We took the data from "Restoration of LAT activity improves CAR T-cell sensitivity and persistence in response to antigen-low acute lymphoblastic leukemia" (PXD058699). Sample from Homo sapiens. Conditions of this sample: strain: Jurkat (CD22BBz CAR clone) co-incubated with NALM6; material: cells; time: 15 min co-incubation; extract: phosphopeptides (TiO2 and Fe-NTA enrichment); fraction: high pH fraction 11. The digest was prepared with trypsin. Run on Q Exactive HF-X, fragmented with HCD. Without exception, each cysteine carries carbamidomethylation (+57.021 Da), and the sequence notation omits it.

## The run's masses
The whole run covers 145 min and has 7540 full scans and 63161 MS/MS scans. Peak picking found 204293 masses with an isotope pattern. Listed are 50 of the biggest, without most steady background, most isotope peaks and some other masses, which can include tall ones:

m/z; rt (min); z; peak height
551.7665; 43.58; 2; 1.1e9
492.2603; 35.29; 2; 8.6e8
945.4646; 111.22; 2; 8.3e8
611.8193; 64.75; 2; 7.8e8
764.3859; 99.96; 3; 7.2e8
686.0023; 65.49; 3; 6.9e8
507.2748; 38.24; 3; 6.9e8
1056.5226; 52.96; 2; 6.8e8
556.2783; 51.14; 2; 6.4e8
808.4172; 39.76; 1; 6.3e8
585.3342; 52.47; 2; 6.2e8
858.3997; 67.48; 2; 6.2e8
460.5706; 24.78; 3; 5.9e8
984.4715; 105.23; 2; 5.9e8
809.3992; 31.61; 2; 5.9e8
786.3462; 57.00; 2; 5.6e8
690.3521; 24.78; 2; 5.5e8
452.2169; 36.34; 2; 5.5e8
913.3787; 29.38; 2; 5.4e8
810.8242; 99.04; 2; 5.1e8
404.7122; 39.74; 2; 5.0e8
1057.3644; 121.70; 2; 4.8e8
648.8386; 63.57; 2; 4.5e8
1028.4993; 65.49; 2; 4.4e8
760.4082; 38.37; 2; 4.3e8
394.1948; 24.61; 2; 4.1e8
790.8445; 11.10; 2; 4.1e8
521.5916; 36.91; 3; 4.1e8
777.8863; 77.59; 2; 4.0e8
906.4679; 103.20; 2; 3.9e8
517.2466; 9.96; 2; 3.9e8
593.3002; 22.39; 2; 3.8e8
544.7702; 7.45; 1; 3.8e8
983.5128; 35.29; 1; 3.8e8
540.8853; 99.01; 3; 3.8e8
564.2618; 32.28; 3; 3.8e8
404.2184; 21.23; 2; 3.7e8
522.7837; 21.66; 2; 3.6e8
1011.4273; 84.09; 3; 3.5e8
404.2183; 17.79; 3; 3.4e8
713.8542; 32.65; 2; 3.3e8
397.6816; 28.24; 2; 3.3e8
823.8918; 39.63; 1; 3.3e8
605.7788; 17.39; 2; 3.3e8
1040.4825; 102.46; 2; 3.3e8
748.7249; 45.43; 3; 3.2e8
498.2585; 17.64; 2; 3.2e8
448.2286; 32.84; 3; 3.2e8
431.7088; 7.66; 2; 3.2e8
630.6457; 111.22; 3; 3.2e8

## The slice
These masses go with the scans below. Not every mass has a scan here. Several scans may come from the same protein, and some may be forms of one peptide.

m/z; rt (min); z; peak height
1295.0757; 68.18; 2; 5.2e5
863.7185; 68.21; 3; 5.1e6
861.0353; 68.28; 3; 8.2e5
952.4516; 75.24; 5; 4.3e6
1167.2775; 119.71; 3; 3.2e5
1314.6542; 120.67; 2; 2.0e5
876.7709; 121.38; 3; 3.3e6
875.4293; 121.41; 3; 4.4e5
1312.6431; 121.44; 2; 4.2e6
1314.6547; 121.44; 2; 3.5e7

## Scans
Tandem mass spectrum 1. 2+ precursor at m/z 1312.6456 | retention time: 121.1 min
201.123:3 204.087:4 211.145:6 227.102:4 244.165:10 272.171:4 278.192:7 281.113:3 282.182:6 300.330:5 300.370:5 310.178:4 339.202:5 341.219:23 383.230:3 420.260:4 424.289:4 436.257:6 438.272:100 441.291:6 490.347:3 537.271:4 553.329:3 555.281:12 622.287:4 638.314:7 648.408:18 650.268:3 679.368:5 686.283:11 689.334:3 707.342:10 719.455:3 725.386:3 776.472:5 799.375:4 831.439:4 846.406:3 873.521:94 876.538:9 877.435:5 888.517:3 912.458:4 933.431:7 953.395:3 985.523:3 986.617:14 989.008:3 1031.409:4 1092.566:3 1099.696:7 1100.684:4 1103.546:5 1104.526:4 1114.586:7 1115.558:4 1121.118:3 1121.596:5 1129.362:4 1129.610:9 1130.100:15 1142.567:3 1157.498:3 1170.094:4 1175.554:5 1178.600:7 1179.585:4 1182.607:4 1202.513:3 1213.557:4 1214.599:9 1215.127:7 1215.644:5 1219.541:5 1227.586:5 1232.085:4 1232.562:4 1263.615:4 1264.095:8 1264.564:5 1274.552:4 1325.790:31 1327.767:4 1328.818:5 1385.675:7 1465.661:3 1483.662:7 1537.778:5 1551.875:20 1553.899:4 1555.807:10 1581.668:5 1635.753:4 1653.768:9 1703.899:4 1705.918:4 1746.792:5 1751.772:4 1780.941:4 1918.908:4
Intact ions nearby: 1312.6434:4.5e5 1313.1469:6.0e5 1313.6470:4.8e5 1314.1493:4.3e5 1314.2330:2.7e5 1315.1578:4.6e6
Top candidate: GIPLATGDT[Phospho]S[Phospho]PEPELLPGAPLPPPK
Match confidence: 0.95
Close rivals: nothing close
Fragment matches:
| m/z | ion |
|---|---|
| 211.145 | int. IP |
| 227.102 | int. PE |
| 244.165 | y2 |
| 282.182 | int. PLA |
| 339.202 | int. LPGA |
| 341.219 | y3 |
| 383.230 | int. PLAT |
| 420.260 | y4-H2O |
| 436.257 | int. PGAPL |
| 438.272 | y4 |
| 553.329 | b6 |
| 555.281 | int. PLATGD |
| 648.408 | y6 |
| 679.368 | int. PEPELL |
| 719.455 | y7 |
| 725.386 | b8 |
| 776.472 | y8 |
| 873.521 | y9 |
| 986.617 | y10 |
| 1099.696 | y11 |
| 1178.600 | y23-H3PO4++ |
| 1227.586 | y23++ |
| 1325.790 | y13 |
| 1551.875 | y15 |
| 1653.768 | b16-H3PO4 |
| 1751.772 | b16 |

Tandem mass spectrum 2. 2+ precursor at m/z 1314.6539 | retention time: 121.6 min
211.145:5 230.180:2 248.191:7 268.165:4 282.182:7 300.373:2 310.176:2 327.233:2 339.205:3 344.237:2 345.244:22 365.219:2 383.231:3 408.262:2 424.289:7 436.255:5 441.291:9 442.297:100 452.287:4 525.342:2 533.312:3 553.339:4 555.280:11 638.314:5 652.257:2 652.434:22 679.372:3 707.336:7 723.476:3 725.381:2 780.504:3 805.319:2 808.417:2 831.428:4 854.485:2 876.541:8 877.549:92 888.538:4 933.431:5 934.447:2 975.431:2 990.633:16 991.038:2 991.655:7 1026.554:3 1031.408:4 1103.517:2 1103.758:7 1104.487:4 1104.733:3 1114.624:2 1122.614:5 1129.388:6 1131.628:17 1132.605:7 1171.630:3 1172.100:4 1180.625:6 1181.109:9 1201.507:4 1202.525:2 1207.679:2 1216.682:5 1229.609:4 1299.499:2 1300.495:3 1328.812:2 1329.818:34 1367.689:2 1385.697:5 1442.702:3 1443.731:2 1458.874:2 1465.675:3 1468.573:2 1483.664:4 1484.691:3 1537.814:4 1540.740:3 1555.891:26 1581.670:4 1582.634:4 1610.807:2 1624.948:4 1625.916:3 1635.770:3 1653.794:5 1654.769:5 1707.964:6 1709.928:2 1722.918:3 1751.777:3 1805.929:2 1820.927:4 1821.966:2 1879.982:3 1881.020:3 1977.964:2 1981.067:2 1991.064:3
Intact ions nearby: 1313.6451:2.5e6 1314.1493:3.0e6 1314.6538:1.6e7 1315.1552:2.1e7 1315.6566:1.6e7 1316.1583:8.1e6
Relative to scan 1, the neutral mass is about 4.02 Da heavier. Recurring here: that scan's b6, b8 and b16. Moved by the same mass: that scan's y3 to 345.244, y4 to 442.297, y6 to 652.434, y7 to 723.476, y8 to 780.504.
Top candidate: GIPLATGDT[Phospho]S[Phospho]PEPELLPGAPLPPPK[Label:2H(4)]
Match confidence: 0.95
Close rivals: nothing close
Fragment matches:
| m/z | ion |
|---|---|
| 211.145 | int. IP |
| 230.180 | y2-H2O |
| 248.191 | y2 |
| 268.165 | b3 |
| 282.182 | int. PLA |
| 327.233 | y3-H2O |
| 339.205 | int. LPGA |
| 345.244 | y3 |
| 383.231 | int. PLAT |
| 424.289 | y4-H2O |
| 436.255 | int. PGAPL |
| 442.297 | y4 |
| 452.287 | b5 |
| 525.342 | a6 |
| 533.312 | int. PGAPLP |
| 553.339 | b6 |
| 555.280 | int. PLATGD |
| 652.434 | y6 |
| 679.372 | int. PEPELL |
| 723.476 | y7 |
| 725.381 | b8 |
| 780.504 | y8 |
| 808.417 | b9-H3PO4 |
| 877.549 | y9 |
| 975.431 | b10-H3PO4 |
| 990.633 | y10 |
| 1180.625 | y23-H3PO4++ |
| 1201.507 | b12-H3PO4 |
| 1229.609 | y23++ |
| 1299.499 | b12 |
| 1300.495 | b12 13C |
| 1329.818 | y13 |
| 1458.874 | y14 |
| 1555.891 | y15 |
| 1624.948 | y16-H3PO4 |
| 1653.794 | b16-H3PO4 |
| 1722.918 | y16 |
| 1751.777 | b16 |
| 1805.929 | y17-H3PO4 |
| 1977.964 | y19-H3PO4 |

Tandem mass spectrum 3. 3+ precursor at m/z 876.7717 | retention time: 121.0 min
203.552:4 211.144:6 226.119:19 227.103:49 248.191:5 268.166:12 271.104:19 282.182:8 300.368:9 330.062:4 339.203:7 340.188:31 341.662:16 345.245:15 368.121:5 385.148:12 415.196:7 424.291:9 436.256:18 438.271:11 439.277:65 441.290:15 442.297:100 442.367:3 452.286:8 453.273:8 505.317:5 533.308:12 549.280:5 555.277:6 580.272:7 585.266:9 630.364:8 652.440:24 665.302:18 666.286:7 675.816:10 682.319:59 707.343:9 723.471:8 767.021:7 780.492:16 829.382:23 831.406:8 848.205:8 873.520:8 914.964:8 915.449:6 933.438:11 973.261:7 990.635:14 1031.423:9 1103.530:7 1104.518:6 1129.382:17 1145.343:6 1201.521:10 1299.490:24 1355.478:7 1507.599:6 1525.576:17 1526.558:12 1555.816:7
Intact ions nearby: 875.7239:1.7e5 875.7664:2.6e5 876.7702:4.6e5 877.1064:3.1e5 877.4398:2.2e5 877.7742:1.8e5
Top candidate: GIPLATGDT[Phospho]S[Phospho]PEPELLPGAPLPPPK[Label:2H(4)]
Match confidence: 0.50
Close rivals: GIPLAT[Phospho]GDTS[Phospho]PEPELLPGAPLPPPK[Label:2H(4)] (confidence 0.45); GIPLAT[Phospho]GDT[Phospho]SPEPELLPGAPLPPPK[Label:2H(4)] (confidence 0.05)
Same sequence; the site is what is uncertain.
Fragment matches under the best match:
| m/z | ion |
|---|---|
| 226.119 | int. PGA |
| 248.191 | y2 |
| 268.166 | b3 |
| 282.182 | int. PLA |
| 339.203 | int. LPGA |
| 340.188 | int. PEL |
| 345.245 | y3 |
| 424.291 | a5 |
| 436.256 | int. PGAPL |
| 439.277 | y9++ |
| 442.297 | y4 |
| 452.286 | b5 |
| 453.273 | int. PELL |
| 533.308 | int. PGAPLP |
| 555.277 | int. PLATGD |
| 652.440 | y6 |
| 723.471 | y7 |
| 780.492 | y8 |
| 990.635 | y10 |
| 1201.521 | b12-H3PO4 |
| 1299.490 | b12 |
| 1525.576 | b14 |

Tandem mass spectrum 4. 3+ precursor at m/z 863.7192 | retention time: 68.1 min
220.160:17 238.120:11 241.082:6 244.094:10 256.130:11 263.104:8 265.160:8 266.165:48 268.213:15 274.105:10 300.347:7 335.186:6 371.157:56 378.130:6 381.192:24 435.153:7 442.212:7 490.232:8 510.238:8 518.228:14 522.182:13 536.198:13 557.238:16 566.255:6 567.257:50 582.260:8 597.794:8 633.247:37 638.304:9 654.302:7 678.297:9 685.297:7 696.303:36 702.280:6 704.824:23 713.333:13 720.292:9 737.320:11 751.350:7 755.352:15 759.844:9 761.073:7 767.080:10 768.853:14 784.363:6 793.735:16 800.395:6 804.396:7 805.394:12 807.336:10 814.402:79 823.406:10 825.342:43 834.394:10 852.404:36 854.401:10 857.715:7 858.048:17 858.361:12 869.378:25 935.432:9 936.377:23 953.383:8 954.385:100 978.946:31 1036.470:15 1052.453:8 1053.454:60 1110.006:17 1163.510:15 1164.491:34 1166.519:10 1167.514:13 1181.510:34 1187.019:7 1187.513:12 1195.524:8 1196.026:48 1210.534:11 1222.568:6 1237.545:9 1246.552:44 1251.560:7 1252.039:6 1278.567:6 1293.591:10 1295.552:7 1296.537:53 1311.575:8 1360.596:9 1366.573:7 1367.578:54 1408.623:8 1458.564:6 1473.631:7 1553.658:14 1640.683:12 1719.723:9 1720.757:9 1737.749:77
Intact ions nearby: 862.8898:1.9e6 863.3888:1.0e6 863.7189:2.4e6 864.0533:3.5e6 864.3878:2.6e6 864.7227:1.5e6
Top candidate: PTGDFDSK[Label:2H(4)]PSWADQVEEEGEDDK[Label:2H(4)]
Match confidence: 0.99
Close rivals: nothing close
Fragment matches:
| m/z | ion |
|---|---|
| 220.160 | int. SK[Label:2H(4)] |
| 238.120 | b3-H2O |
| 244.094 | int. DQ |
| 256.130 | b3 |
| 263.104 | int. DF |
| 266.165 | y2 |
| 274.105 | int. TGD |
| 335.186 | int. DSK[Label:2H(4)] |
| 371.157 | b4 |
| 378.130 | int. DFD |
| 381.192 | y3 |
| 435.153 | int. GDFD |
| 442.212 | int. PSWA |
| 490.232 | a5 |
| 510.238 | y4 |
| 518.228 | b5 |
| 557.238 | int. PSWAD |
| 567.257 | y5 |
| 582.260 | y10-H2O++ |
| 633.247 | b6 |
| 638.304 | b12-H2O++ |
| 678.297 | y6-H2O |
| 685.297 | int. PSWADQ |
| 696.303 | y6 |
| 702.280 | b7-H2O |
| 704.824 | b13++ |
| 720.292 | b7 |
| 759.844 | b14-H2O++ |
| 768.853 | b14++ |
| 807.336 | y7-H2O |
| 825.342 | y7 |
| 834.394 | b8-H2O |
| 852.404 | b8 |
| 857.715 | precursor-H2O+++ |
| 858.048 | precursor-NH3+++ |
| 869.378 | y15++ |
| 935.432 | y16++ |
| 936.377 | y8-H2O |
| 954.385 | y8 |
| 978.946 | y17++ |
| 1053.454 | y9 |
| 1110.006 | y19++ |
| 1163.510 | y10-H2O |
| 1164.491 | y10-NH3 |
| 1167.514 | y20++ |
| 1181.510 | y10 |
| 1187.019 | y21-H2O++ |
| 1187.513 | y21-NH3++ |
| 1196.026 | y21++ |
| 1222.568 | b11 |
| 1237.545 | y22-H2O++ |
| 1246.552 | y22++ |
| 1293.591 | b12 |
| 1296.537 | y11 |
| 1367.578 | y12 |
| 1408.623 | b13 |
| 1553.658 | y13 |
| 1640.683 | y14 |
| 1719.723 | y15-H2O |
| 1737.749 | y15 |

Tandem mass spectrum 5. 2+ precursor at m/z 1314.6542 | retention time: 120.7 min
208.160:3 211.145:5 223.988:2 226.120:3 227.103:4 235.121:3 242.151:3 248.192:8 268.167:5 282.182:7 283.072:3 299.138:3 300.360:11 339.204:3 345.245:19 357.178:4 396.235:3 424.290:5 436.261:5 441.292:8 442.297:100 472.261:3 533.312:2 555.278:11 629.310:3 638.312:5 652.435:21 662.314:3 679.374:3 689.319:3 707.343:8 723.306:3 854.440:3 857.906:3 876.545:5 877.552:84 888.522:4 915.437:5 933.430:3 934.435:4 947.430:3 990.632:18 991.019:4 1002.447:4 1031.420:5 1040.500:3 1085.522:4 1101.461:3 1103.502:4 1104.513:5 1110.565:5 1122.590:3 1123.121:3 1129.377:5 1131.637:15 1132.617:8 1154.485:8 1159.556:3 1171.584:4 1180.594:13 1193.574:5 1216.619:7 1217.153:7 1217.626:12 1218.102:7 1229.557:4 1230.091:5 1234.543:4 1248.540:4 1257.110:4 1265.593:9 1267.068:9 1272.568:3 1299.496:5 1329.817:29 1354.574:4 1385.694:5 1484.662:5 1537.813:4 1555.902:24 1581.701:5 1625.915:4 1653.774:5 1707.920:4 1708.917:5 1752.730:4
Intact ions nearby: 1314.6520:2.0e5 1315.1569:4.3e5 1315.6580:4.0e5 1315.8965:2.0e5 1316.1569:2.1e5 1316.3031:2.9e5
Top candidate: GIPLAT[Phospho]GDTS[Phospho]PEPELLPGAPLPPPK[Label:2H(4)]
Match confidence: 0.45
Close rivals: GIPLATGDT[Phospho]S[Phospho]PEPELLPGAPLPPPK[Label:2H(4)] (confidence 0.35); GIPLAT[Phospho]GDT[Phospho]SPEPELLPGAPLPPPK[Label:2H(4)] (confidence 0.10)
Same sequence; the site is what is uncertain.
Fragment matches under the best match:
| m/z | ion |
|---|---|
| 211.145 | int. IP |
| 226.120 | int. PGA |
| 227.103 | int. PE |
| 248.192 | y2 |
| 268.167 | b3 |
| 282.182 | int. PLA |
| 339.204 | int. LPGA |
| 345.245 | y3 |
| 424.290 | y4-H2O |
| 436.261 | int. PGAPL |
| 442.297 | y4 |
| 533.312 | int. PGAPLP |
| 652.435 | y6 |
| 679.374 | int. PEPELL |
| 877.552 | y9 |
| 990.632 | y10 |
| 1299.496 | b12 |
| 1329.817 | y13 |
| 1555.902 | y15 |
| 1653.774 | b16-H3PO4 |

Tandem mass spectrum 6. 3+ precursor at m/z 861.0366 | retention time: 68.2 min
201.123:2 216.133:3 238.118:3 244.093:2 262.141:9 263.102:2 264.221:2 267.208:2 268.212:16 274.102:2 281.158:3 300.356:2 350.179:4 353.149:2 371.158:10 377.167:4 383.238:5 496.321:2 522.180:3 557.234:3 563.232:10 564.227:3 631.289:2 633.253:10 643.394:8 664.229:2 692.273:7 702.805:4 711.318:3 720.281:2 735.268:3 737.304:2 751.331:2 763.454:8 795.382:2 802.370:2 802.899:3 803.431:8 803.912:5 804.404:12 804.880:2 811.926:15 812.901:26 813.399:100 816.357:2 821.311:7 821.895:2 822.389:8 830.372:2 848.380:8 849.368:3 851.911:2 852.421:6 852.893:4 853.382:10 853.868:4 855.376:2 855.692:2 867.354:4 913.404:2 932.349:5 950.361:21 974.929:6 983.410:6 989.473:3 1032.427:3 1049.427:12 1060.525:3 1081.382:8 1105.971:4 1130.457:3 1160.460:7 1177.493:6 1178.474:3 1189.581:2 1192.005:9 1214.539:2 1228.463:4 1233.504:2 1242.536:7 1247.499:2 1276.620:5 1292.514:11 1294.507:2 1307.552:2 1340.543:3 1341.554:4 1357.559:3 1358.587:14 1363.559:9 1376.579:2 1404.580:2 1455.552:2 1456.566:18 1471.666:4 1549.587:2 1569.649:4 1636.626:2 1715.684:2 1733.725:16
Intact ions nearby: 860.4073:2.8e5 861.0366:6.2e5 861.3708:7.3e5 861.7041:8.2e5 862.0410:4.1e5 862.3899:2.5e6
Against scan 4, the neutral mass is about 8.05 Da lighter. Shared peaks include that scan's b4, b6 and b7. Shifted by that mass, divided by the ion's charge: scan 4's y17++ to 974.929, y19++ to 1105.971, y21++ to 1192.005, y22++ to 1242.536.
Top candidate: PTGDFDSKPSWADQVEEEGEDDK
Match confidence: 0.99
Close rivals: nothing close
Fragment matches:
| m/z | ion |
|---|---|
| 238.118 | b3-H2O |
| 262.141 | y2 |
| 274.102 | int. TGD |
| 353.149 | b4-H2O |
| 371.158 | b4 |
| 377.167 | y3 |
| 557.234 | int. PSWAD |
| 563.232 | y5 |
| 633.253 | b6 |
| 692.273 | y6 |
| 702.805 | b13++ |
| 720.281 | b7 |
| 816.357 | b15++ |
| 821.311 | y7 |
| 830.372 | b8-H2O |
| 848.380 | b8 |
| 867.354 | y15++ |
| 932.349 | y8-H2O |
| 950.361 | y8 |
| 974.929 | y17++ |
| 1032.427 | y18++ |
| 1049.427 | y9 |
| 1105.971 | y19++ |
| 1160.460 | b21++ |
| 1177.493 | y10 |
| 1192.005 | y21++ |
| 1233.504 | y22-H2O++ |
| 1242.536 | y22++ |
| 1292.514 | y11 |
| 1363.559 | y12 |
| 1404.580 | b13 |
| 1715.684 | y15-H2O |
| 1733.725 | y15 |

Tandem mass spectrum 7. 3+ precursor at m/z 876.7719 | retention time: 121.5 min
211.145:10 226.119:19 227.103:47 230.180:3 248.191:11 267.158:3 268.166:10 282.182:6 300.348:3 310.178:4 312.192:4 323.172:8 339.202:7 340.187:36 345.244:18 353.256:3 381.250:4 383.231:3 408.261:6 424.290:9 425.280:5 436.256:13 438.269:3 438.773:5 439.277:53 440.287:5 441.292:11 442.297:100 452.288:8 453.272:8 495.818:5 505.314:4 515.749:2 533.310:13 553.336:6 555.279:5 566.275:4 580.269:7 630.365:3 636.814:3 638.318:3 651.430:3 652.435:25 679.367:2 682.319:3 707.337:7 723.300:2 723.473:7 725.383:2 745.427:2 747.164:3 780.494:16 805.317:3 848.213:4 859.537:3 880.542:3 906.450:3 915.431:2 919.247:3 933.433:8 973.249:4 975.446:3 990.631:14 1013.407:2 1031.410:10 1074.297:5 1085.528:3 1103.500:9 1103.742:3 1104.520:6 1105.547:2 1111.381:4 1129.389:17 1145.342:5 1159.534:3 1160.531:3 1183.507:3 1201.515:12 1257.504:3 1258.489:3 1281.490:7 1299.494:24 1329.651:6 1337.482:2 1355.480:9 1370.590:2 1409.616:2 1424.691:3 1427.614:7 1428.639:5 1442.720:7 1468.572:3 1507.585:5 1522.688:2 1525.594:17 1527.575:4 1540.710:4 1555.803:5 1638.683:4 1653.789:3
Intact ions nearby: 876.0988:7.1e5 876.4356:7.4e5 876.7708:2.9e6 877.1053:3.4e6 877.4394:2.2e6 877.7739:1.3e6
Same neutral mass as scan 2, in a different charge state and at about the same time. The peaks in common include that scan's b12, y2, y3, y4, y6, y7, y8 and y10.
Top candidate: GIPLATGDT[Phospho]S[Phospho]PEPELLPGAPLPPPK[Label:2H(4)]
Match confidence: 0.98
Close rivals: nothing close
Fragment matches:
| m/z | ion |
|---|---|
| 211.145 | int. IP |
| 226.119 | int. PGA |
| 227.103 | int. PE |
| 230.180 | y2-H2O |
| 248.191 | y2 |
| 268.166 | b3 |
| 282.182 | int. PLA |
| 323.172 | int. PGAP |
| 339.202 | int. LPGA |
| 340.187 | int. PEL |
| 345.244 | y3 |
| 353.256 | a4 |
| 381.250 | b4 |
| 383.231 | int. PLAT |
| 424.290 | y4-H2O |
| 436.256 | int. PGAPL |
| 439.277 | y9++ |
| 442.297 | y4 |
| 452.288 | b5 |
| 453.272 | int. PELL |
| 495.818 | y10++ |
| 533.310 | int. PGAPLP |
| 553.336 | b6 |
| 555.279 | int. PLATGD |
| 652.435 | y6 |
| 679.367 | int. PEPELL |
| 723.473 | y7 |
| 725.383 | b8 |
| 780.494 | y8 |
| 990.631 | y10 |
| 1201.515 | b12-H3PO4 |
| 1281.490 | b12-H2O |
| 1299.494 | b12 |
| 1427.614 | b14-H3PO4 |
| 1507.585 | b14-H2O |
| 1525.594 | b14 |
| 1540.710 | b15-H3PO4 |
| 1638.683 | b15 |
| 1653.789 | b16-H3PO4 |

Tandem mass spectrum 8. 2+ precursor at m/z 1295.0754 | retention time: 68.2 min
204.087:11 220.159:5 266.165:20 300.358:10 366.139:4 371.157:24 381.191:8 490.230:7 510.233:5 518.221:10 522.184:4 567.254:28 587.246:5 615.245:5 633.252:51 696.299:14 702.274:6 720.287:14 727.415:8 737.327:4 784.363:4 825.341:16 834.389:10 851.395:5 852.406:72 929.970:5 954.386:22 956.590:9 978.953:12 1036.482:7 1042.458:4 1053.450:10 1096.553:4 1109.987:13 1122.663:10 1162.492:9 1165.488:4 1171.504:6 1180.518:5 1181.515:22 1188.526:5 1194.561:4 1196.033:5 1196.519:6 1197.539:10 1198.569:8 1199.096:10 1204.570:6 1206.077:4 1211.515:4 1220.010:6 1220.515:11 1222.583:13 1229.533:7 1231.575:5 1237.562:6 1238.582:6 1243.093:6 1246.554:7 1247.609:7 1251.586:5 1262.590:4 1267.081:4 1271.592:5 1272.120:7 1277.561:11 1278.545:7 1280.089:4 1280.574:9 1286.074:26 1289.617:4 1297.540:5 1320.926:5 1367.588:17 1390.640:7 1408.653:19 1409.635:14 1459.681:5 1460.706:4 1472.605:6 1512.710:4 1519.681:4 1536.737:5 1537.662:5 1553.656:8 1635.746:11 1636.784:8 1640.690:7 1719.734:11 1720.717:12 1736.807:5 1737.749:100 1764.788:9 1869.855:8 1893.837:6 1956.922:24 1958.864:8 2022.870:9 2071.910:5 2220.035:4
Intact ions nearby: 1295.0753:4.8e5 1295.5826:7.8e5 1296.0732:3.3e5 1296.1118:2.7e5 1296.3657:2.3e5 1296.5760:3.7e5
The same neutral mass as scan 4, in a different charge state and at about the same time. Shared peaks include scan 4's y12, y13, y14, y15, y17++, y19++, y21++ and y22++.
Top candidate: PTGDFDSK[Label:2H(4)]PSWADQVEEEGEDDK[Label:2H(4)]
Match confidence: 0.99
Close rivals: nothing close
Fragment matches:
| m/z | ion |
|---|---|
| 220.159 | int. SK[Label:2H(4)] |
| 266.165 | y2 |
| 371.157 | b4 |
| 381.191 | y3 |
| 490.230 | a5 |
| 510.233 | y4 |
| 518.221 | b5 |
| 567.254 | y5 |
| 615.245 | b6-H2O |
| 633.252 | b6 |
| 696.299 | y6 |
| 702.274 | b7-H2O |
| 720.287 | b7 |
| 825.341 | y7 |
| 834.389 | b8-H2O |
| 852.406 | b8 |
| 954.386 | y8 |
| 978.953 | y17++ |
| 1036.482 | b10 |
| 1053.450 | y9 |
| 1109.987 | y19++ |
| 1162.492 | b21++ |
| 1181.515 | y10 |
| 1196.033 | y21++ |
| 1204.570 | b11-H2O |
| 1211.515 | b22-NH3++ |
| 1220.010 | b22++ |
| 1220.515 | b22++ 13C |
| 1222.583 | b11 |
| 1237.562 | y22-H2O++ |
| 1246.554 | y22++ |
| 1278.545 | y11-H2O |
| 1286.074 | precursor-H2O++ |
| 1367.588 | y12 |
| 1390.640 | b13-H2O |
| 1408.653 | b13 |
| 1519.681 | b14-NH3 |
| 1553.656 | y13 |
| 1635.746 | b15 |
| 1640.690 | y14 |
| 1719.734 | y15-H2O |
| 1720.717 | y15-NH3 |
| 1736.807 | a16 |
| 1737.749 | y15 |
| 1764.788 | b16 |
| 1869.855 | y16 |
| 1893.837 | b17 |
| 1956.922 | y17 |
| 2022.870 | b18 |
| 2071.910 | y18 |

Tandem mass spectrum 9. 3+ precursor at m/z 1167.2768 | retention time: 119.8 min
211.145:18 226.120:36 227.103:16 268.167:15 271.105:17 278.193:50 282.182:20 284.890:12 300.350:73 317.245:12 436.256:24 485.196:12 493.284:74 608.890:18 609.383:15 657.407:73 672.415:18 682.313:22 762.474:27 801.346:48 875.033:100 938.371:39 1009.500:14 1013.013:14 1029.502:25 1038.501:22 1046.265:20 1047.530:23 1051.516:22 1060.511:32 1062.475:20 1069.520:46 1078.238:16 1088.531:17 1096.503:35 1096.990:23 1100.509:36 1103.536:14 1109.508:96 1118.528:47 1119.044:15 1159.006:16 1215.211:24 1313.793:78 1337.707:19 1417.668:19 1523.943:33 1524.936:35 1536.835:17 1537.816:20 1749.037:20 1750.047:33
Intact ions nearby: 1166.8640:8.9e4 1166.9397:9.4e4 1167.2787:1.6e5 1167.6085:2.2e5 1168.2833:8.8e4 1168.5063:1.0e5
Top candidate: GIPLAT[Phospho]GDTS[Phospho]PEPELLPGAPLPPPK[Label:2H(4)]EVINGNIK[Label:2H(4)]
Match confidence: 0.30
Close rivals: GIPLATGDT[Phospho]S[Phospho]PEPELLPGAPLPPPK[Label:2H(4)]EVINGNIK[Label:2H(4)] (confidence 0.25)
Same sequence; the site is what is uncertain.
Fragment matches under the best match:
| m/z | ion |
|---|---|
| 226.120 | int. PGA |
| 268.167 | b3 |
| 282.182 | int. PLA |
| 436.256 | int. PGAPL |
| 608.890 | y11++ |
| 657.407 | y12++ |
| 762.474 | y14++ |
| 875.033 | y17++ |
| 1313.793 | y12 |
| 1523.943 | y14 |
| 1524.936 | y14 13C |
| 1749.037 | y17 |
| 1750.047 | y17 13C |

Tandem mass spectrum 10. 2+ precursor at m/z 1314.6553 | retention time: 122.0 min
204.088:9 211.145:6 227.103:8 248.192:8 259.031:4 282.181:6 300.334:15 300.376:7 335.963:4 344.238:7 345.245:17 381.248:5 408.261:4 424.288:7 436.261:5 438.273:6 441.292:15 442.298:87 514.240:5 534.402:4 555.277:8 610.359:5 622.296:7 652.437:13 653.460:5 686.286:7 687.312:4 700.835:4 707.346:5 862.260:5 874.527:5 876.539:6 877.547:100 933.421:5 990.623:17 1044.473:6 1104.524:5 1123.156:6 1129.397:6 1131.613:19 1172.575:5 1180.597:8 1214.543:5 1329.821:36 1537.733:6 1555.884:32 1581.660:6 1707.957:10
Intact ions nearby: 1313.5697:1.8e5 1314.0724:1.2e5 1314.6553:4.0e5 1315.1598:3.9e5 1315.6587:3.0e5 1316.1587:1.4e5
The same neutral mass as scan 7, in a different charge state. The peaks in common include that scan's b4, y2, y3, y4, y6 and y10.
Top candidate: GIPLATGDT[Phospho]S[Phospho]PEPELLPGAPLPPPK[Label:2H(4)]
Match confidence: 0.75
Close rivals: GIPLAT[Phospho]GDTS[Phospho]PEPELLPGAPLPPPK[Label:2H(4)] (confidence 0.10)
Same sequence; the site is what is uncertain.
Fragment matches under the best match:
| m/z | ion |
|---|---|
| 211.145 | int. IP |
| 227.103 | int. PE |
| 248.192 | y2 |
| 282.181 | int. PLA |
| 345.245 | y3 |
| 381.248 | b4 |
| 424.288 | y4-H2O |
| 442.298 | y4 |
| 555.277 | int. PLATGD |
| 610.359 | b7 |
| 652.437 | y6 |
| 877.547 | y9 |
| 990.623 | y10 |
| 1172.575 | y22-NH3++ |
| 1329.821 | y13 |

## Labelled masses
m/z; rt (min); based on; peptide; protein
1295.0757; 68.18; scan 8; PTGDFDSK[Label:2H(4)]PSWADQVEEEGEDDK[Label:2H(4)]; EIF3G
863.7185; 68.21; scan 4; PTGDFDSK[Label:2H(4)]PSWADQVEEEGEDDK[Label:2H(4)]; EIF3G
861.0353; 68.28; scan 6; PTGDFDSKPSWADQVEEEGEDDK; EIF3G
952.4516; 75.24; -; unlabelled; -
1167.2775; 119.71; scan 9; GIPLAT[Phospho]GDTS[Phospho]PEPELLPGAPLPPPK[Label:2H(4)]EVINGNIK[Label:2H(4)] (only a guess); EIF3G, if the peptide is right
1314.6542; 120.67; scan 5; GIPLAT[Phospho]GDTS[Phospho]PEPELLPGAPLPPPK[Label:2H(4)] (site uncertain); EIF3G
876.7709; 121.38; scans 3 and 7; GIPLATGDT[Phospho]S[Phospho]PEPELLPGAPLPPPK[Label:2H(4)]; EIF3G
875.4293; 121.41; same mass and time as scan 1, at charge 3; GIPLATGDT[Phospho]S[Phospho]PEPELLPGAPLPPPK; EIF3G
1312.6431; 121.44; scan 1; GIPLATGDT[Phospho]S[Phospho]PEPELLPGAPLPPPK; EIF3G
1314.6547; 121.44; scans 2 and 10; GIPLATGDT[Phospho]S[Phospho]PEPELLPGAPLPPPK[Label:2H(4)]; EIF3G

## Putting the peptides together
- Scans 1, 2, 3, 4, 5, 6, 7, 8 and 10: 2 peptides of Eukaryotic translation initiation factor 3 subunit G (EIF3G, O75821). These scans cover residues 2-24 and 33-57 of its 320 residues. Scan 9 may belong here too.